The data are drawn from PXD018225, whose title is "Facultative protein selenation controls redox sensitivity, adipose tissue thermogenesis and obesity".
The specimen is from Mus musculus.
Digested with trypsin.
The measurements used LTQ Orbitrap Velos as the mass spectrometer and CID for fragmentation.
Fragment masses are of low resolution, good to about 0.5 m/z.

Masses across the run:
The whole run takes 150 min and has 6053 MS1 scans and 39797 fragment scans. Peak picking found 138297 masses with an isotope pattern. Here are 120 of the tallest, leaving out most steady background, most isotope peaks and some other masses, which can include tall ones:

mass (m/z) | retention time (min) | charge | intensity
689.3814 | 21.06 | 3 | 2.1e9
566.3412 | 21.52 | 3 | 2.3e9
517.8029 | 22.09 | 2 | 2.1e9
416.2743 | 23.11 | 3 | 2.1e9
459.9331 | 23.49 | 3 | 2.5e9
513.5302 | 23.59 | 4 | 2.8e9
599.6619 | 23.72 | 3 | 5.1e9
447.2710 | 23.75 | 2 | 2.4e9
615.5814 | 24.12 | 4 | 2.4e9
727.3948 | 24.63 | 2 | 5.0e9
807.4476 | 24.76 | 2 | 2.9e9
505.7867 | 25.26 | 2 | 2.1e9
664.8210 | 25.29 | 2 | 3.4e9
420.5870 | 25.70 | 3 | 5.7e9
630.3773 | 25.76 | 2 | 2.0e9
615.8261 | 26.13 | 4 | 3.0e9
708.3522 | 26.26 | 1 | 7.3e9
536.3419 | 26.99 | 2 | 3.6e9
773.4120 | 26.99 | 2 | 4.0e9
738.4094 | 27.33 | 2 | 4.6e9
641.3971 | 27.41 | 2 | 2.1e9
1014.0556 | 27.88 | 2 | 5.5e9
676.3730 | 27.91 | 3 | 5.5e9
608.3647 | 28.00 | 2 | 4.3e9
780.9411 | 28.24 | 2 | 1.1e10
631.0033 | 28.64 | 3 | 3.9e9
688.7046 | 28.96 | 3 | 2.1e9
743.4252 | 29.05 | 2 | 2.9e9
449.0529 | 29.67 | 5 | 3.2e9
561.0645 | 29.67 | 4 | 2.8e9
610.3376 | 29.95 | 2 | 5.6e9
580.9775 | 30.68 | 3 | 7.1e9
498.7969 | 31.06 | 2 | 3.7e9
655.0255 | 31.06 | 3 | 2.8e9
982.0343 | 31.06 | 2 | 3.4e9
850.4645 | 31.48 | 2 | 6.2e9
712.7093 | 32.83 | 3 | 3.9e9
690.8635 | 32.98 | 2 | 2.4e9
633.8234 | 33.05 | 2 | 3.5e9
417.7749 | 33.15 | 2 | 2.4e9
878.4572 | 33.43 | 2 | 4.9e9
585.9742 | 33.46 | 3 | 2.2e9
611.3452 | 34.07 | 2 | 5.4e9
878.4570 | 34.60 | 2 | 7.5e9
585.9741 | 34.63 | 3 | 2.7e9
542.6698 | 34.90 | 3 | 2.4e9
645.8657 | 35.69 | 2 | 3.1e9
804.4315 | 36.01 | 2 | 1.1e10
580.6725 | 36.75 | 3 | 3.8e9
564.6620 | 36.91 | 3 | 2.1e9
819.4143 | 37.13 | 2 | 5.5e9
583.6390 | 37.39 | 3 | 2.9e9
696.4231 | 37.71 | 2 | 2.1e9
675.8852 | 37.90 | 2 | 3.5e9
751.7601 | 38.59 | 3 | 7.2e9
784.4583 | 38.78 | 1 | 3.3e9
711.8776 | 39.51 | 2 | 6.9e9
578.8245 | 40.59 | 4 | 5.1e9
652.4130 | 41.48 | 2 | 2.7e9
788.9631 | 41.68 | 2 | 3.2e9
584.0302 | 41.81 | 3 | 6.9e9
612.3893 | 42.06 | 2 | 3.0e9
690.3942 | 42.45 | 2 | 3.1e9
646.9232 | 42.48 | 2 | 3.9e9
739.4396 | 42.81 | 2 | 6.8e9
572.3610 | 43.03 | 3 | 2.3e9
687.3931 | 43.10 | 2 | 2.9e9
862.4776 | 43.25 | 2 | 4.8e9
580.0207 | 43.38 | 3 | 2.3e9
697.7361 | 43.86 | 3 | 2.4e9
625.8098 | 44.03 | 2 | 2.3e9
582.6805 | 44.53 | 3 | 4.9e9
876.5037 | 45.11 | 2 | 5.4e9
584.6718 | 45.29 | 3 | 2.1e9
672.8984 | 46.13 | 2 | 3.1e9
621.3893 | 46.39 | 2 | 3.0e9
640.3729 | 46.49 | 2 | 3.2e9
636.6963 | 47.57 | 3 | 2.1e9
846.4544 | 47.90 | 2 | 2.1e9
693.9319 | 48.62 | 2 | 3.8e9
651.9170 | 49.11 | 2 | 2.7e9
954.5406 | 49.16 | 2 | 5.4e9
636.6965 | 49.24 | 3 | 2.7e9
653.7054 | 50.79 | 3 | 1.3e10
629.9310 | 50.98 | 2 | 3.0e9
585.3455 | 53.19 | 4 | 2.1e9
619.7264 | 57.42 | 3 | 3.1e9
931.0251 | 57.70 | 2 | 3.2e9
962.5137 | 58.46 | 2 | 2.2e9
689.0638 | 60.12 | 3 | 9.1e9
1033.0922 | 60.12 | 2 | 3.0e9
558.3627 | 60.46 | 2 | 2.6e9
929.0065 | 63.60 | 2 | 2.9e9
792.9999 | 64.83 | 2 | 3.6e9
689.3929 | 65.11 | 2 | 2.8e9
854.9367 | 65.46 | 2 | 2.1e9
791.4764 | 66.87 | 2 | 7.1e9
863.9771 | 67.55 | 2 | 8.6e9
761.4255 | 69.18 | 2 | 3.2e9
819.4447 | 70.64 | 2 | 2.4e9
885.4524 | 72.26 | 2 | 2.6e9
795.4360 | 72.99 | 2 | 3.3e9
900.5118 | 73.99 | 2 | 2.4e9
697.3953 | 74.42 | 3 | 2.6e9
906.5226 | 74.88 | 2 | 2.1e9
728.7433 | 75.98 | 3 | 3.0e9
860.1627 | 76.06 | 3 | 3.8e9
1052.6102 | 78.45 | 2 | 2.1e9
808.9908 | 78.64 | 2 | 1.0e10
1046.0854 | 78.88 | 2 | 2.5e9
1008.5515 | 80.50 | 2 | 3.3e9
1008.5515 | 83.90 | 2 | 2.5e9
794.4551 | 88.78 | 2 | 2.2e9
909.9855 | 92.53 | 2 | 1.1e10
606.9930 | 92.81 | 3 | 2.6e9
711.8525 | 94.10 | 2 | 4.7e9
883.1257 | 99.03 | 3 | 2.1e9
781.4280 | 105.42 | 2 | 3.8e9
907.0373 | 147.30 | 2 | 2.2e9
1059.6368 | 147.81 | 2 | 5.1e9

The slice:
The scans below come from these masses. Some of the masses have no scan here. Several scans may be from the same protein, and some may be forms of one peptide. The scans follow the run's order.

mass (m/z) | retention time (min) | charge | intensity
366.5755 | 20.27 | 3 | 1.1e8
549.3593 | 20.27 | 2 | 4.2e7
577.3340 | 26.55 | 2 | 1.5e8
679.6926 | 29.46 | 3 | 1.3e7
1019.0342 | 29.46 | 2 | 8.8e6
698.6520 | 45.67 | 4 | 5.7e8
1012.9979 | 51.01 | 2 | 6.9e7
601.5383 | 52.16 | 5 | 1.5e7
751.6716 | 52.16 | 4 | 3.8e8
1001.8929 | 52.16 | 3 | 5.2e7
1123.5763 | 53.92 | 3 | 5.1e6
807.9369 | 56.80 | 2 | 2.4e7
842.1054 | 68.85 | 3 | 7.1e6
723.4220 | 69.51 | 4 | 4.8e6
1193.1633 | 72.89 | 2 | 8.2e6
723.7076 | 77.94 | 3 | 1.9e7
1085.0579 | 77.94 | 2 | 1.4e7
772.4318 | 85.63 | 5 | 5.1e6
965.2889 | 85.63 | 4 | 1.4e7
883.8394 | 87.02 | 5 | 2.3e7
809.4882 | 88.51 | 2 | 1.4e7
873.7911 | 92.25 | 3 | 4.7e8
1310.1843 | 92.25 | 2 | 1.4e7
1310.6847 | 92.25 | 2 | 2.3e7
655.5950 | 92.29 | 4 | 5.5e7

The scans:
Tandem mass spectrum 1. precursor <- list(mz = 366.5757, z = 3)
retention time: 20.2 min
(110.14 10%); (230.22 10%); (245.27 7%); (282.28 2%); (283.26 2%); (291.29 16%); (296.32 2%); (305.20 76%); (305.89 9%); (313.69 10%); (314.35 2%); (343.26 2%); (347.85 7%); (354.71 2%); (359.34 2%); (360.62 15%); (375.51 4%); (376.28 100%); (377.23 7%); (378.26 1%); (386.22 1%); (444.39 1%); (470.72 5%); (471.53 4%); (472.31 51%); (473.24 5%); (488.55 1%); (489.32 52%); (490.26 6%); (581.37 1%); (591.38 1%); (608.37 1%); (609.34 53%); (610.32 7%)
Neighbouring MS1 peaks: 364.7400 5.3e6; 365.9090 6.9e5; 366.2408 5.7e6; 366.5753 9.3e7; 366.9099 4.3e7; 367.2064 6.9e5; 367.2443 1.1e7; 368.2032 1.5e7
Peptide call: (+229.16)-AGLGPPK(+229.16)
How sure: good
Source protein: Max-binding protein MNT (Mnt, O08789)
Marked peaks:
305.89: y4-NH3^2
313.69: b5^2
360.62: parent-H2O^3
376.28: y1
377.23: y1 isotope

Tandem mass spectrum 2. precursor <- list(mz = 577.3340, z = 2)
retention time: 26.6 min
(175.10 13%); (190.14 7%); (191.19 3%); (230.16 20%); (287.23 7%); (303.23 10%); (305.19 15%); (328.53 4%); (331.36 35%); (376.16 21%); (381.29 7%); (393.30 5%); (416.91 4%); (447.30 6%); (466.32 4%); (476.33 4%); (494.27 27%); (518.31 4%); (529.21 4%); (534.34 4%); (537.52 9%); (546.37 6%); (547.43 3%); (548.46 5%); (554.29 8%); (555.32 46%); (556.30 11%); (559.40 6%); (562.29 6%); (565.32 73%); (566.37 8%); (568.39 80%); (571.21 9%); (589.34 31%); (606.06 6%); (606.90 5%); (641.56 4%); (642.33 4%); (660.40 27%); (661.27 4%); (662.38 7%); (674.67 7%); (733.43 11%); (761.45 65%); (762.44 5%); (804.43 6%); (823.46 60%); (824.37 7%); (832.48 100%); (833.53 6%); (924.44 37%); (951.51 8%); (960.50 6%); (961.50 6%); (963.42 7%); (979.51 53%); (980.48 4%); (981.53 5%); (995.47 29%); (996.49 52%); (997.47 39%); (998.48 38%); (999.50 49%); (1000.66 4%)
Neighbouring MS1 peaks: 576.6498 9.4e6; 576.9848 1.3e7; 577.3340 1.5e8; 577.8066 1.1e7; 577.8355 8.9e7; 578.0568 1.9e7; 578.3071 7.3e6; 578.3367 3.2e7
Peptide call: (+229.16)-TYAPVAFR
How sure: firm
Source protein: Phosphatidylinositol 4-phosphate 5-kinase type-1 gamma (Pip5k1c, O70161) (or a close relative)
Marked peaks:
175.10: y1
303.23: a1
305.19: y2-NH3
331.36: b1
376.16: y3-NH3
393.30: y3
466.32: a2
476.33: b2-H2O
494.27: b2
565.32: b3
566.37: b3 isotope
568.39: parent-H2O^2
589.34: y5
660.40: y6
661.27: y6 isotope
662.38: b4
733.43: a5
761.45: b5
762.44: b5 isotope
823.46: y7
824.37: y7 isotope
832.48: b6
833.53: b6 isotope
951.51: a7
979.51: b7
980.48: b7 isotope

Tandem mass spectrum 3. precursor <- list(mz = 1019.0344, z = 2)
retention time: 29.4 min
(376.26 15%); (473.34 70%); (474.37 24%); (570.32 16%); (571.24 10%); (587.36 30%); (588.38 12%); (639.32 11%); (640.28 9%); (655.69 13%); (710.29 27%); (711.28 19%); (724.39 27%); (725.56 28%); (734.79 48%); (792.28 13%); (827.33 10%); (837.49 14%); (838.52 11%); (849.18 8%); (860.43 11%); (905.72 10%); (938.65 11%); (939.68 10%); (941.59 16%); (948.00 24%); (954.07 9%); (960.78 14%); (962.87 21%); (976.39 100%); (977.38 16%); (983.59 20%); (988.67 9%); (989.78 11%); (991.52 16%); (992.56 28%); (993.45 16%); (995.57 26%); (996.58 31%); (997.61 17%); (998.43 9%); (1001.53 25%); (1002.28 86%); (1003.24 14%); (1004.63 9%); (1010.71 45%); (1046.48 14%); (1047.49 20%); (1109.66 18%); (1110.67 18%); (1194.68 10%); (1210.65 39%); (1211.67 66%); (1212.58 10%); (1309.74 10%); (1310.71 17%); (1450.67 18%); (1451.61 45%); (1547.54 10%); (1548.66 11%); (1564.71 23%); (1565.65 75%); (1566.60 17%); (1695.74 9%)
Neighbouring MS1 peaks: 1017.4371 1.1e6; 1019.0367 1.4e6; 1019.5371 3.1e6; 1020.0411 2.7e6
Peptide call: (+42.01)-ANLNDSAVTNGTLHNPK(+229.16)
How sure: firm
Source protein: Serine palmitoyltransferase 3 (Sptlc3, Q8BG54)
Marked peaks:
376.26: y1
473.34: y2
474.37: y2 isotope
570.32: b5 or y3-NH3
587.36: y3
588.38: y3 isotope
639.32: b6-H2O
710.29: b7-H2O
724.39: y4
734.79: y12^2
827.33: b8
837.49: y5
849.18: y14^2
905.72: y15^2
938.65: y6
995.57: y7
1109.66: y8
1210.65: y9
1309.74: y10
1450.67: b14
1564.71: b15

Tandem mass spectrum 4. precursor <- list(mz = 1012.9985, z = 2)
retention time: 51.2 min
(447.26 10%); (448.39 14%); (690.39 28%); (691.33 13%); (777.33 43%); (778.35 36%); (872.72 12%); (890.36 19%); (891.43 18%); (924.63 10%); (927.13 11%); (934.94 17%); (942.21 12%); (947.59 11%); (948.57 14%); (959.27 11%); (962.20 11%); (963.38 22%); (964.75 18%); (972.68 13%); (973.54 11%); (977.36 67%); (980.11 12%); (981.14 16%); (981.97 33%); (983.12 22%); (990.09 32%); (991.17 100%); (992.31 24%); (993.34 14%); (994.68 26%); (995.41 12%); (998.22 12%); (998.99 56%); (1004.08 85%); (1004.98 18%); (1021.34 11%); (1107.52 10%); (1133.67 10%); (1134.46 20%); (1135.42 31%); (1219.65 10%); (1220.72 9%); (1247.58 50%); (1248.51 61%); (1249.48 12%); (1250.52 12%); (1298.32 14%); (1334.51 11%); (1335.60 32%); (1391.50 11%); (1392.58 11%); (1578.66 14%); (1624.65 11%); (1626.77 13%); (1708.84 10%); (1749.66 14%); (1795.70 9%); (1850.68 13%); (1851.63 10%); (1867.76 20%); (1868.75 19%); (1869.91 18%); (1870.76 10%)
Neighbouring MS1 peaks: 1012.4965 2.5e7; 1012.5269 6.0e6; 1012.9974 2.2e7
Peptide call: unknown

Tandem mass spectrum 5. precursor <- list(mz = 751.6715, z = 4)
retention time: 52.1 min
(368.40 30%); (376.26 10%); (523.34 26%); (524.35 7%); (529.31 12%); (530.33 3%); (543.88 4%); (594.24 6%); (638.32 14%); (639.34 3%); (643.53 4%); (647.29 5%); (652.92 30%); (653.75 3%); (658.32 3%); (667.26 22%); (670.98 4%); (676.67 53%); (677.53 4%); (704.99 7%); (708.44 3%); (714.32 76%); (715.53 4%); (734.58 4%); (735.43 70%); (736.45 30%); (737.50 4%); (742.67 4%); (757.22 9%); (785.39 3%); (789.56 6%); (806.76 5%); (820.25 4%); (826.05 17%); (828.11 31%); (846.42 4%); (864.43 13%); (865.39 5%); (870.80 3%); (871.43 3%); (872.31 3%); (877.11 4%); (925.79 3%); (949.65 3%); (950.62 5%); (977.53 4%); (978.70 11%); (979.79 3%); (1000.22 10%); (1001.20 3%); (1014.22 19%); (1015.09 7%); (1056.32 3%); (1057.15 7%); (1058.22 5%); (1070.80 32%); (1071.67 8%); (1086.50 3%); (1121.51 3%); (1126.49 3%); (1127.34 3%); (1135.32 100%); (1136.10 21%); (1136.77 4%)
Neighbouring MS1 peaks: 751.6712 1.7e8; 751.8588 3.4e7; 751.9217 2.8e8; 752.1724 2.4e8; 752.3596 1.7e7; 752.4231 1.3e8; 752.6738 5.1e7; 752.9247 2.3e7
Peptide call: (+229.16)-IADENGK(+229.16)PRPAFSNALEPDFK(+229.16)
How sure: firm
Source protein: Dystroglycan 1 (Dag1, Q62165)
Marked peaks:
368.40: y4^2
376.26: y1
523.34: y2
524.35: y2 isotope
529.31: b3
530.33: b3 isotope
638.32: y3
639.34: y3 isotope
652.92: b14^3
658.32: b4
676.67: b15^3
714.32: b16^3
735.43: y4
736.45: y4 isotope
757.22: b17^3
826.05: y18^3
828.11: b19^3
846.42: y5-H2O
864.43: y5
865.39: y5 isotope
977.53: y6
978.70: b14^2
1014.22: b15^2
1070.80: b16^2
1135.32: b17^2

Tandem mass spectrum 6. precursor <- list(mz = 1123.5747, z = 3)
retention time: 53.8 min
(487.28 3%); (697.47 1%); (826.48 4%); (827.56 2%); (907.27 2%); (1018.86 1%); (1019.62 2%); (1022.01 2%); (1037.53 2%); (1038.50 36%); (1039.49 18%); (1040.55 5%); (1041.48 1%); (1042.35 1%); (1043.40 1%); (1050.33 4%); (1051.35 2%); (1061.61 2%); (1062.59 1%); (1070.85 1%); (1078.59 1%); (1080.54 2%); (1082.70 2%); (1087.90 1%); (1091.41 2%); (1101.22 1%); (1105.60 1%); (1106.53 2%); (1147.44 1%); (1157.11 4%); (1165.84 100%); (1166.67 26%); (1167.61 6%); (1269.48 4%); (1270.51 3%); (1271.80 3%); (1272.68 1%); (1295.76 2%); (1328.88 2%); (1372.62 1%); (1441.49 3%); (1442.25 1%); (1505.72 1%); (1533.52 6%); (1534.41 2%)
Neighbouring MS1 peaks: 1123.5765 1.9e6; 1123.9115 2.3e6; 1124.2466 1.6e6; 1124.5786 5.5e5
Peptide call: (+229.16)-EGAPIEPDPPVSHWK(+229.16)PEAVYYEDGAR via the M+1 peak
How sure: good
Source protein: Isoform 2 of Serine/threonine-protein phosphatase PGAM5, mitochondrial (Pgam5, Q8BX10-2)
Marked peaks:
487.28: b3
826.48: b6
827.56: b6 isotope
1038.50: b8
1039.49: b8 isotope
1050.33: b15^2
1165.84: y18^2
1269.48: y11
1270.51: y11 isotope
1271.80: y20^2
1441.49: y23^2
1533.52: b23^2

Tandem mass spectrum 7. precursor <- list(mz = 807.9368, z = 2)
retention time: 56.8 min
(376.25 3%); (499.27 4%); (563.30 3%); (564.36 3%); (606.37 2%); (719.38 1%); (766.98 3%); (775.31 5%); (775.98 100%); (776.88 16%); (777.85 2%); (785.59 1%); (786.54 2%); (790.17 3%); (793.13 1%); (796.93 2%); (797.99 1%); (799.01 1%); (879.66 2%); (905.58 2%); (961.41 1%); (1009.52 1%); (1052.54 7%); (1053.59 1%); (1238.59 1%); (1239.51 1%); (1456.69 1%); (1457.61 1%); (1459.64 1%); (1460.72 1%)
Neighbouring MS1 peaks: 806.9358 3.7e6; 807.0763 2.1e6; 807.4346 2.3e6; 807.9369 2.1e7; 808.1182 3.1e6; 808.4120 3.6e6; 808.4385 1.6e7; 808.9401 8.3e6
Peptide call: (+229.16)-M(+15.99)ADFWLTEK(+229.16)
How sure: good
Source protein: Large ribosomal subunit protein bL17m (Mrpl17, Q9D8P4)
Marked peaks:
376.25: y1
563.30: b3
606.37: y3
1009.52: b6
1052.54: y6
1053.59: y6 isotope

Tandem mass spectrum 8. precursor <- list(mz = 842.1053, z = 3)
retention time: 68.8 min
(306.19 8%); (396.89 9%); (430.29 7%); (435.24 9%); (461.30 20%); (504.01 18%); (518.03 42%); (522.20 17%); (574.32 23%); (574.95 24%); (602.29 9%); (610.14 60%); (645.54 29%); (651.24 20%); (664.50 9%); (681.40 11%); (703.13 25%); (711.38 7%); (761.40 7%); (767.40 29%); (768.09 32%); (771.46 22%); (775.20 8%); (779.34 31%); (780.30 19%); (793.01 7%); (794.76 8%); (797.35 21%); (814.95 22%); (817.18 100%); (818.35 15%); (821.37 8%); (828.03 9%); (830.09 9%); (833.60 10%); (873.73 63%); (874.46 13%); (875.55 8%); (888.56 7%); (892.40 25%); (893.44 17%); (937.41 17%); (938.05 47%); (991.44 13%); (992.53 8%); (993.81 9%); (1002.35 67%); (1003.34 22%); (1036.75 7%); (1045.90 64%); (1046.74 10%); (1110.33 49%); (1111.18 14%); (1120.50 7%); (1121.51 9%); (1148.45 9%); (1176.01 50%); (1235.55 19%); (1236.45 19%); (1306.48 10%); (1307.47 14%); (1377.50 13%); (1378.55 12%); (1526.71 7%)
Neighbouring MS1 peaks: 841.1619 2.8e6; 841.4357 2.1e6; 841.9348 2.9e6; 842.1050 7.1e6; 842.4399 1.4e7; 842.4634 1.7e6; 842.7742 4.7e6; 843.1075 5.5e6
Peptide call: (+229.16)-SLPHQEILAADEVLQESEMR
How sure: firm
Source protein: Zinc finger protein 148 (Znf148, Q61624)
Marked peaks:
306.19: y2
396.89: b5^2
430.29: b2
435.24: y3
461.30: b6^2
518.03: b7^2
522.20: y4
574.32: b8^2
610.14: b9^2
645.54: b10^2
651.24: y5
664.50: b4
703.13: b11^2
761.40: y6-H2O
767.40: b12^2
779.34: y6
780.30: y6 isotope
817.18: b13^2
873.73: b14^2
874.46: y7-H2O
875.55: y7-H2O isotope
892.40: y7
893.44: y7 isotope
937.41: b15^2
991.44: y8
992.53: y8 isotope
1002.35: b16^2
1036.75: b17-H2O^2
1045.90: b17^2
1110.33: b18^2
1120.50: y9
1176.01: b19^2
1235.55: y10
1236.45: y10 isotope
1306.48: y11
1377.50: y12
1378.55: y12 isotope

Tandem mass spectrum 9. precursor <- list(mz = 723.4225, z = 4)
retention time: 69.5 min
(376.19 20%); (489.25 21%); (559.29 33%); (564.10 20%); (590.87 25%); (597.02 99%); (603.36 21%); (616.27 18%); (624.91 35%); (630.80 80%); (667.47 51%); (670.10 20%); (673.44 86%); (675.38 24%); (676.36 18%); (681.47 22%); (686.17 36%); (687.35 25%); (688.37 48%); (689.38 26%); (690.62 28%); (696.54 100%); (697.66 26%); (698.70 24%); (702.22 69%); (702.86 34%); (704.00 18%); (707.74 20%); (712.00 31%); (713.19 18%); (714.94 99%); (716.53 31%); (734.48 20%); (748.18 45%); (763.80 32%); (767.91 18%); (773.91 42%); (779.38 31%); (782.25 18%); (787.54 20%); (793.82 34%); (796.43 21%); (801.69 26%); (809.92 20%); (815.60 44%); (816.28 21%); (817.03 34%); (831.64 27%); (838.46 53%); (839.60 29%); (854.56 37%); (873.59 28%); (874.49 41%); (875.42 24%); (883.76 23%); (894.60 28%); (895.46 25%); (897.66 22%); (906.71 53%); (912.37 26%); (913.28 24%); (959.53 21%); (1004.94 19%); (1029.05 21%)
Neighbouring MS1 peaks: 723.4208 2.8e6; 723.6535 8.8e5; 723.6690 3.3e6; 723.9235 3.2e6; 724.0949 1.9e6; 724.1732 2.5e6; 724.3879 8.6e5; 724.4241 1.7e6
Peptide call: unassigned

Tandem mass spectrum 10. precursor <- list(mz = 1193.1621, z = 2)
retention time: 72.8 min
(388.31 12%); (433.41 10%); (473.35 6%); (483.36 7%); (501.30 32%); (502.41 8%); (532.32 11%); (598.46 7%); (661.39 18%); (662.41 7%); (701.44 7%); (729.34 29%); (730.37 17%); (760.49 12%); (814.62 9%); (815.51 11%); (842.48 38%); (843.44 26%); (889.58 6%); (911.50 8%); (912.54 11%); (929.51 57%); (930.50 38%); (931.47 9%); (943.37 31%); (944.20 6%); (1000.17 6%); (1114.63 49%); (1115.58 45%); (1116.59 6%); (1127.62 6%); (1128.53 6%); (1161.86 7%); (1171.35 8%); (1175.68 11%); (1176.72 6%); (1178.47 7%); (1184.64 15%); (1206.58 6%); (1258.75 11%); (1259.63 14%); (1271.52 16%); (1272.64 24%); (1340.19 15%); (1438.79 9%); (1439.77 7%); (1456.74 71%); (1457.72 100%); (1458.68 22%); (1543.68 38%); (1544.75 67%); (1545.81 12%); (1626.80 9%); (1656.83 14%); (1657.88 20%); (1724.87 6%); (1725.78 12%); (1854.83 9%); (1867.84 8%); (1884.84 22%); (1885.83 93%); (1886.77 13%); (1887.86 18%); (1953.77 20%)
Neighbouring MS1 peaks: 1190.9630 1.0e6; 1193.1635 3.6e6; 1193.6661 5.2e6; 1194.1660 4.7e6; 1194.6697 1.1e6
Peptide call: (+229.16)-ASLPMLSPTGSPQEVEVGK(+229.16)
How sure: firm
Source protein: C-type lectin domain family 2 member D (Clec2d, Q91V08)
Marked peaks:
388.31: b2
433.41: y2
473.35: a3
483.36: b3-H2O
501.30: b3
502.41: b3 isotope
532.32: y3
598.46: b4
661.39: y4
662.41: y4 isotope
701.44: a5
729.34: b5
730.37: b5 isotope
760.49: y5
814.62: a6
842.48: b6
889.58: y6
911.50: b7-H2O
929.51: b7
930.50: b7 isotope
943.37: y16^2
1114.63: y8
1127.62: b9
1258.75: y10
1271.52: b11
1438.79: y12-H2O
1456.74: y12
1543.68: y13
1656.83: y14
1724.87: b15
1884.84: y16

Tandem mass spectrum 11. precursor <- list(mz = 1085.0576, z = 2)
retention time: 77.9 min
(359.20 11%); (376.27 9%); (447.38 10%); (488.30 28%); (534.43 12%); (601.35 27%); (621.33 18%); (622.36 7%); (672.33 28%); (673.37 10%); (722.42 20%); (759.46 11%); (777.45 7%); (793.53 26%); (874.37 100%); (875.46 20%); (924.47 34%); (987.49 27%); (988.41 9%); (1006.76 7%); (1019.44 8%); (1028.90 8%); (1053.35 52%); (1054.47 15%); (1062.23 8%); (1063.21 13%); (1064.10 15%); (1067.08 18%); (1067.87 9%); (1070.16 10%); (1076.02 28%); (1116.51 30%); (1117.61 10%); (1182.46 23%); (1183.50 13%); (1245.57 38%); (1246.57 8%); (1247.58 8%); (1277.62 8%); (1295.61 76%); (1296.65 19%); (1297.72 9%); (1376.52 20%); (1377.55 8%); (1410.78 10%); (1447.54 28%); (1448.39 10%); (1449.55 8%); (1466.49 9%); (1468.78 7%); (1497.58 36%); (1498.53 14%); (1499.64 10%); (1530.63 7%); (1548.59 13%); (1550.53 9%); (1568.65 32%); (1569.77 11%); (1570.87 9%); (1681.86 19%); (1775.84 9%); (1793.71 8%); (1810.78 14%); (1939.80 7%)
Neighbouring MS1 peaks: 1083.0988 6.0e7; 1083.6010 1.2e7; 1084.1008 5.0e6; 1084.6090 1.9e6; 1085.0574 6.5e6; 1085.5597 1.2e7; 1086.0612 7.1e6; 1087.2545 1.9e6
Peptide call: (+229.16)-EELASDLEEMATSSAK(+229.16)
How sure: firm
Source protein: Nucleolar protein 56 (Nop56, Q9D6Z1)
Marked peaks:
359.20: b1
376.27: y1
447.38: y2
488.30: b2
534.43: y3
601.35: b3
621.33: y4
622.36: y4 isotope
672.33: b4
673.37: b4 isotope
722.42: y5
759.46: b5
793.53: y6
874.37: b6
875.46: b6 isotope
924.47: y7
987.49: b7
988.41: b7 isotope
1053.35: y8
1054.47: y8 isotope
1076.02: parent-H2O^2
1116.51: b8
1117.61: b8 isotope
1182.46: y9
1183.50: y9 isotope
1245.57: b9
1246.57: b9 isotope
1277.62: y10-H2O
1295.61: y10
1296.65: y10 isotope
1376.52: b10
1377.55: b10 isotope
1410.78: y11
1447.54: b11
1448.39: b11 isotope
1497.58: y12
1498.53: y12 isotope
1530.63: b12-H2O
1548.59: b12
1568.65: y13
1569.77: y13 isotope
1681.86: y14
1775.84: b15-H2O
1793.71: b15
1810.78: y15

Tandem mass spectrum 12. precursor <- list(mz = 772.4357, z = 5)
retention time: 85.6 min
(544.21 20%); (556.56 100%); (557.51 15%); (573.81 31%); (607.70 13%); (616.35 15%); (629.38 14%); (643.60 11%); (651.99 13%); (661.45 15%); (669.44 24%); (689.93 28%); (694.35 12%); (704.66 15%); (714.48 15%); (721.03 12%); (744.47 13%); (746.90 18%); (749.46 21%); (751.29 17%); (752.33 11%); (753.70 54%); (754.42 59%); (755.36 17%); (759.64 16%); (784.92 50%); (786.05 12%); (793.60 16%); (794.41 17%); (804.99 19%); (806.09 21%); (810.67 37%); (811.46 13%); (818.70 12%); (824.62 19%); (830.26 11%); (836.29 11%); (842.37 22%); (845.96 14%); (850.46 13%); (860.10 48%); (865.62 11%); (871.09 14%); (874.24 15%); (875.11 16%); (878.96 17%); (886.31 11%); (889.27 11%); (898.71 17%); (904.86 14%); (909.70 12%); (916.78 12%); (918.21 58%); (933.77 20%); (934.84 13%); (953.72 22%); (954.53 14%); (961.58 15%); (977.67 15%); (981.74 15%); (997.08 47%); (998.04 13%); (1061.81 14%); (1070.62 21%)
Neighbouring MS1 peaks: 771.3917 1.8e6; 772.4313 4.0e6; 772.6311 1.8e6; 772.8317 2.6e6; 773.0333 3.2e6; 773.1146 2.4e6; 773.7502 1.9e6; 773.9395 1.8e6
Peptide call: (+229.16)-GALLAVK(+229.16)PLGPTAAFSASQIPSEREDVQYDLR
How sure: good
Source protein: Phosphatidylinositol 4-phosphate 5-kinase type-1 gamma (Pip5k1c, O70161)
Marked peaks:
556.56: b7^2
694.35: y5
754.42: b6
755.36: b6 isotope
793.60: y6
810.67: y13^2
860.10: b14^2
918.21: y15^2
933.77: b15^2
953.72: y16^2
997.08: y17^2
1070.62: y18^2

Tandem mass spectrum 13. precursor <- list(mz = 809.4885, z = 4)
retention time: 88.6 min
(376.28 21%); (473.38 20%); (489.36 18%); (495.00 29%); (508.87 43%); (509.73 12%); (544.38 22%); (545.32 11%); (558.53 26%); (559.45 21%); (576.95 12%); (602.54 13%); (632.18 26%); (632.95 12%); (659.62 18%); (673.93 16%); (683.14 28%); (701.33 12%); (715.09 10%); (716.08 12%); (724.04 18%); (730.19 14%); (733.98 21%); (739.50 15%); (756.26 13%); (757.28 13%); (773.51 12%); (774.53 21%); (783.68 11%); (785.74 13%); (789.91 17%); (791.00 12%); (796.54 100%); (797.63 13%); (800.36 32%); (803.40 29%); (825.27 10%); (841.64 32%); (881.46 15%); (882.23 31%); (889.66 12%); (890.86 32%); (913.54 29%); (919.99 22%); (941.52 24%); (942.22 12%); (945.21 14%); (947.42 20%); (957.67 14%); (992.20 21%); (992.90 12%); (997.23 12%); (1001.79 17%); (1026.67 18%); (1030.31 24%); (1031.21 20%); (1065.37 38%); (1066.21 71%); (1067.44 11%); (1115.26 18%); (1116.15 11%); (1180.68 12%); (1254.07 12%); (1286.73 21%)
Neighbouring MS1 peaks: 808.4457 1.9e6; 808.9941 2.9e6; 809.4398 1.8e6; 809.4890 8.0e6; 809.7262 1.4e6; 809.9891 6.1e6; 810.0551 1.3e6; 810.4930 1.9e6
Peptide call: not identified

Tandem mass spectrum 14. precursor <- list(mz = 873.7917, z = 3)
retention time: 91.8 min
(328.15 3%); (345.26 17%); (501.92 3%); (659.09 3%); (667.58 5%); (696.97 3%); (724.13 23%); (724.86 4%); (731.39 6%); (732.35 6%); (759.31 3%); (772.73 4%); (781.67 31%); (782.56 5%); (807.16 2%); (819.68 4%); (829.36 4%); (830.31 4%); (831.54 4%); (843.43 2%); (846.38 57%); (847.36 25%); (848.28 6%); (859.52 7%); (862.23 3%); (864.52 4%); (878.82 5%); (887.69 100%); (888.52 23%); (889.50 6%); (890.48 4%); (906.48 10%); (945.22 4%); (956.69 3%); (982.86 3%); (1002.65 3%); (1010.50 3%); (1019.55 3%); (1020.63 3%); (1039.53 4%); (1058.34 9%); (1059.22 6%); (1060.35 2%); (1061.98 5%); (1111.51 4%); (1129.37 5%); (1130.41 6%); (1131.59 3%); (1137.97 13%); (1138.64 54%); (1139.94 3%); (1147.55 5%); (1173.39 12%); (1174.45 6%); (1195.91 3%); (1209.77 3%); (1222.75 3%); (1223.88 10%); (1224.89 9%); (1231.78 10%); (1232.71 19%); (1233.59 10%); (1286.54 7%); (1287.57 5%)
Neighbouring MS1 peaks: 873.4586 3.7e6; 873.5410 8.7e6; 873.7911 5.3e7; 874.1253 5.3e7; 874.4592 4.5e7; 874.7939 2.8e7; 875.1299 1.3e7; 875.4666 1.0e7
Peptide call: (+229.16)-DPTGMDPDDIWQLSSSLK(+229.16)R
How sure: firm
Source protein: Signal peptidase complex subunit 2 (Spcs2, Q9CYN2)
Marked peaks:
345.26: b1
667.58: y9^2
724.13: y10^2
731.39: b5
781.67: y11^2
819.68: y5
846.38: b6
847.36: b6 isotope
887.69: y13^2
906.48: y6
945.22: y14^2
1010.50: y15^2
1019.55: y7
1058.34: b8
1059.22: b8 isotope
1137.97: y18^2
1147.55: y8
1173.39: b9
1174.45: b9 isotope
1286.54: b10
1287.57: b10 isotope

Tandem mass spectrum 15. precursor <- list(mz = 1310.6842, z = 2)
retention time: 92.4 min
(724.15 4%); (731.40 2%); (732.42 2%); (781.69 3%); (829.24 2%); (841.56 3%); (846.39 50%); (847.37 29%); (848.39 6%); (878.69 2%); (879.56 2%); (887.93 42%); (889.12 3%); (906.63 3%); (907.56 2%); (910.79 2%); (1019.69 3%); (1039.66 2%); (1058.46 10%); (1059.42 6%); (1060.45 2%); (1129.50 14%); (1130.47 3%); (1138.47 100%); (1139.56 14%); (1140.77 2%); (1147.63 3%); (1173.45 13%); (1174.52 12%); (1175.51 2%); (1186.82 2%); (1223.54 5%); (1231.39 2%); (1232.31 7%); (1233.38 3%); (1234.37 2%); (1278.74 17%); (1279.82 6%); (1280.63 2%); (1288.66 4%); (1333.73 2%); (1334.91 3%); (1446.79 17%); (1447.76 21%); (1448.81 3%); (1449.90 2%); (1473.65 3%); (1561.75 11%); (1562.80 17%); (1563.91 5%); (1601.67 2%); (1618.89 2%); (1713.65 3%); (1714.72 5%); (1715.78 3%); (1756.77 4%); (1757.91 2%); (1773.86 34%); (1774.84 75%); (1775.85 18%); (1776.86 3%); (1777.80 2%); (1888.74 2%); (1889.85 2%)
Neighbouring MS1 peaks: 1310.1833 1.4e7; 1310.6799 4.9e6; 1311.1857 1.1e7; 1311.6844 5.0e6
Compared with scan 14, the neutral mass is about 1.00 Da heavier. Shared peaks include that scan's b5, b6, b8, b9, y6, y7, y13^2 and y18^2.
Peptide call: (+229.16)-DPTGMDPDDIWQ(+0.98)LSSSLK(+229.16)R
How sure: fair
Other possibilities: (+229.16)-DPTGMDPDDIWQLSSSLK(+229.16)R via the M+1 peak (speculative)
Source protein: Signal peptidase complex subunit 2 (Spcs2, Q9CYN2)
Marked peaks (first sequence):
731.40: b5
732.42: y4
846.39: b6
847.37: b6 isotope
887.93: y13^2
906.63: y6
1019.69: y7
1058.46: b8
1059.42: b8 isotope
1129.50: y18-H2O^2
1138.47: y18^2
1173.45: b9
1174.52: b9 isotope
1447.76: y10
1448.81: y10 isotope
1562.80: y11
1563.91: y11 isotope
1601.67: b12
1714.72: b13
1715.78: b13 isotope
1774.84: y13
1775.85: y13 isotope
1888.74: b15

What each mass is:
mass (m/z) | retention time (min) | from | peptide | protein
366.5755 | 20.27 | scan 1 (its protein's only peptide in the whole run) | (+229.16)-AGLGPPK(+229.16) | Mnt (rests on one peptide)
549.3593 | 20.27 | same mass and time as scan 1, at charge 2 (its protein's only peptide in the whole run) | (+229.16)-AGLGPPK(+229.16) | Mnt (rests on one peptide)
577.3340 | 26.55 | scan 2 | (+229.16)-TYAPVAFR | Pip5k1c (or a close relative)
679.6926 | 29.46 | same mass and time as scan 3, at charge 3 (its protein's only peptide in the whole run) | (+42.01)-ANLNDSAVTNGTLHNPK(+229.16) | Sptlc3 (rests on one peptide)
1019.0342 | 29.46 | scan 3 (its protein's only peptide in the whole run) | (+42.01)-ANLNDSAVTNGTLHNPK(+229.16) | Sptlc3 (rests on one peptide)
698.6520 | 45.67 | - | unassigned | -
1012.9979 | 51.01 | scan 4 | unassigned | -
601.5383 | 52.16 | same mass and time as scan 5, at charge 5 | (+229.16)-IADENGK(+229.16)PRPAFSNALEPDFK(+229.16) | Dag1
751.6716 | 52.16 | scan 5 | (+229.16)-IADENGK(+229.16)PRPAFSNALEPDFK(+229.16) | Dag1
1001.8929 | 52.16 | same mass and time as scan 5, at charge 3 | (+229.16)-IADENGK(+229.16)PRPAFSNALEPDFK(+229.16) | Dag1
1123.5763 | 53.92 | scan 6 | (+229.16)-EGAPIEPDPPVSHWK(+229.16)PEAVYYEDGAR via the M+1 peak | Pgam5
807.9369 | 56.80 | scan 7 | (+229.16)-M(+15.99)ADFWLTEK(+229.16) | Mrpl17
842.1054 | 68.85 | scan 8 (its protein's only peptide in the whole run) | (+229.16)-SLPHQEILAADEVLQESEMR | Znf148 (rests on one peptide)
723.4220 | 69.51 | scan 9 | unassigned | -
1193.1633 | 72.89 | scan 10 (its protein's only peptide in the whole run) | (+229.16)-ASLPMLSPTGSPQEVEVGK(+229.16) | Clec2d (rests on one peptide)
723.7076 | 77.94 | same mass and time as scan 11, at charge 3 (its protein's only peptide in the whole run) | (+229.16)-EELASDLEEMATSSAK(+229.16) | Nop56 (rests on one peptide)
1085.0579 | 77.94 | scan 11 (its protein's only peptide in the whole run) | (+229.16)-EELASDLEEMATSSAK(+229.16) | Nop56 (rests on one peptide)
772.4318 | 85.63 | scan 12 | (+229.16)-GALLAVK(+229.16)PLGPTAAFSASQIPSEREDVQYDLR | Pip5k1c
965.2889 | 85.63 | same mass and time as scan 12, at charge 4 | (+229.16)-GALLAVK(+229.16)PLGPTAAFSASQIPSEREDVQYDLR | Pip5k1c
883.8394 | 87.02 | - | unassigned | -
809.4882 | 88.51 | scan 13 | unassigned | -
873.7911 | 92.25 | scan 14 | (+229.16)-DPTGMDPDDIWQLSSSLK(+229.16)R | Spcs2
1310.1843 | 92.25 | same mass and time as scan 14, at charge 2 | (+229.16)-DPTGMDPDDIWQLSSSLK(+229.16)R | Spcs2
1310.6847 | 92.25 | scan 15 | (+229.16)-DPTGMDPDDIWQ(+0.98)LSSSLK(+229.16)R (uncertain) | Spcs2
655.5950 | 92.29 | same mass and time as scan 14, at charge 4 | (+229.16)-DPTGMDPDDIWQLSSSLK(+229.16)R | Spcs2

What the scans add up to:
- Scans 2 and 12: 2 peptides of Phosphatidylinositol 4-phosphate 5-kinase type-1 gamma (Pip5k1c, O70161). These scans cover residues 135-142 and 460-491 of its 661 residues. 1 of the peptides could also come from a close relative.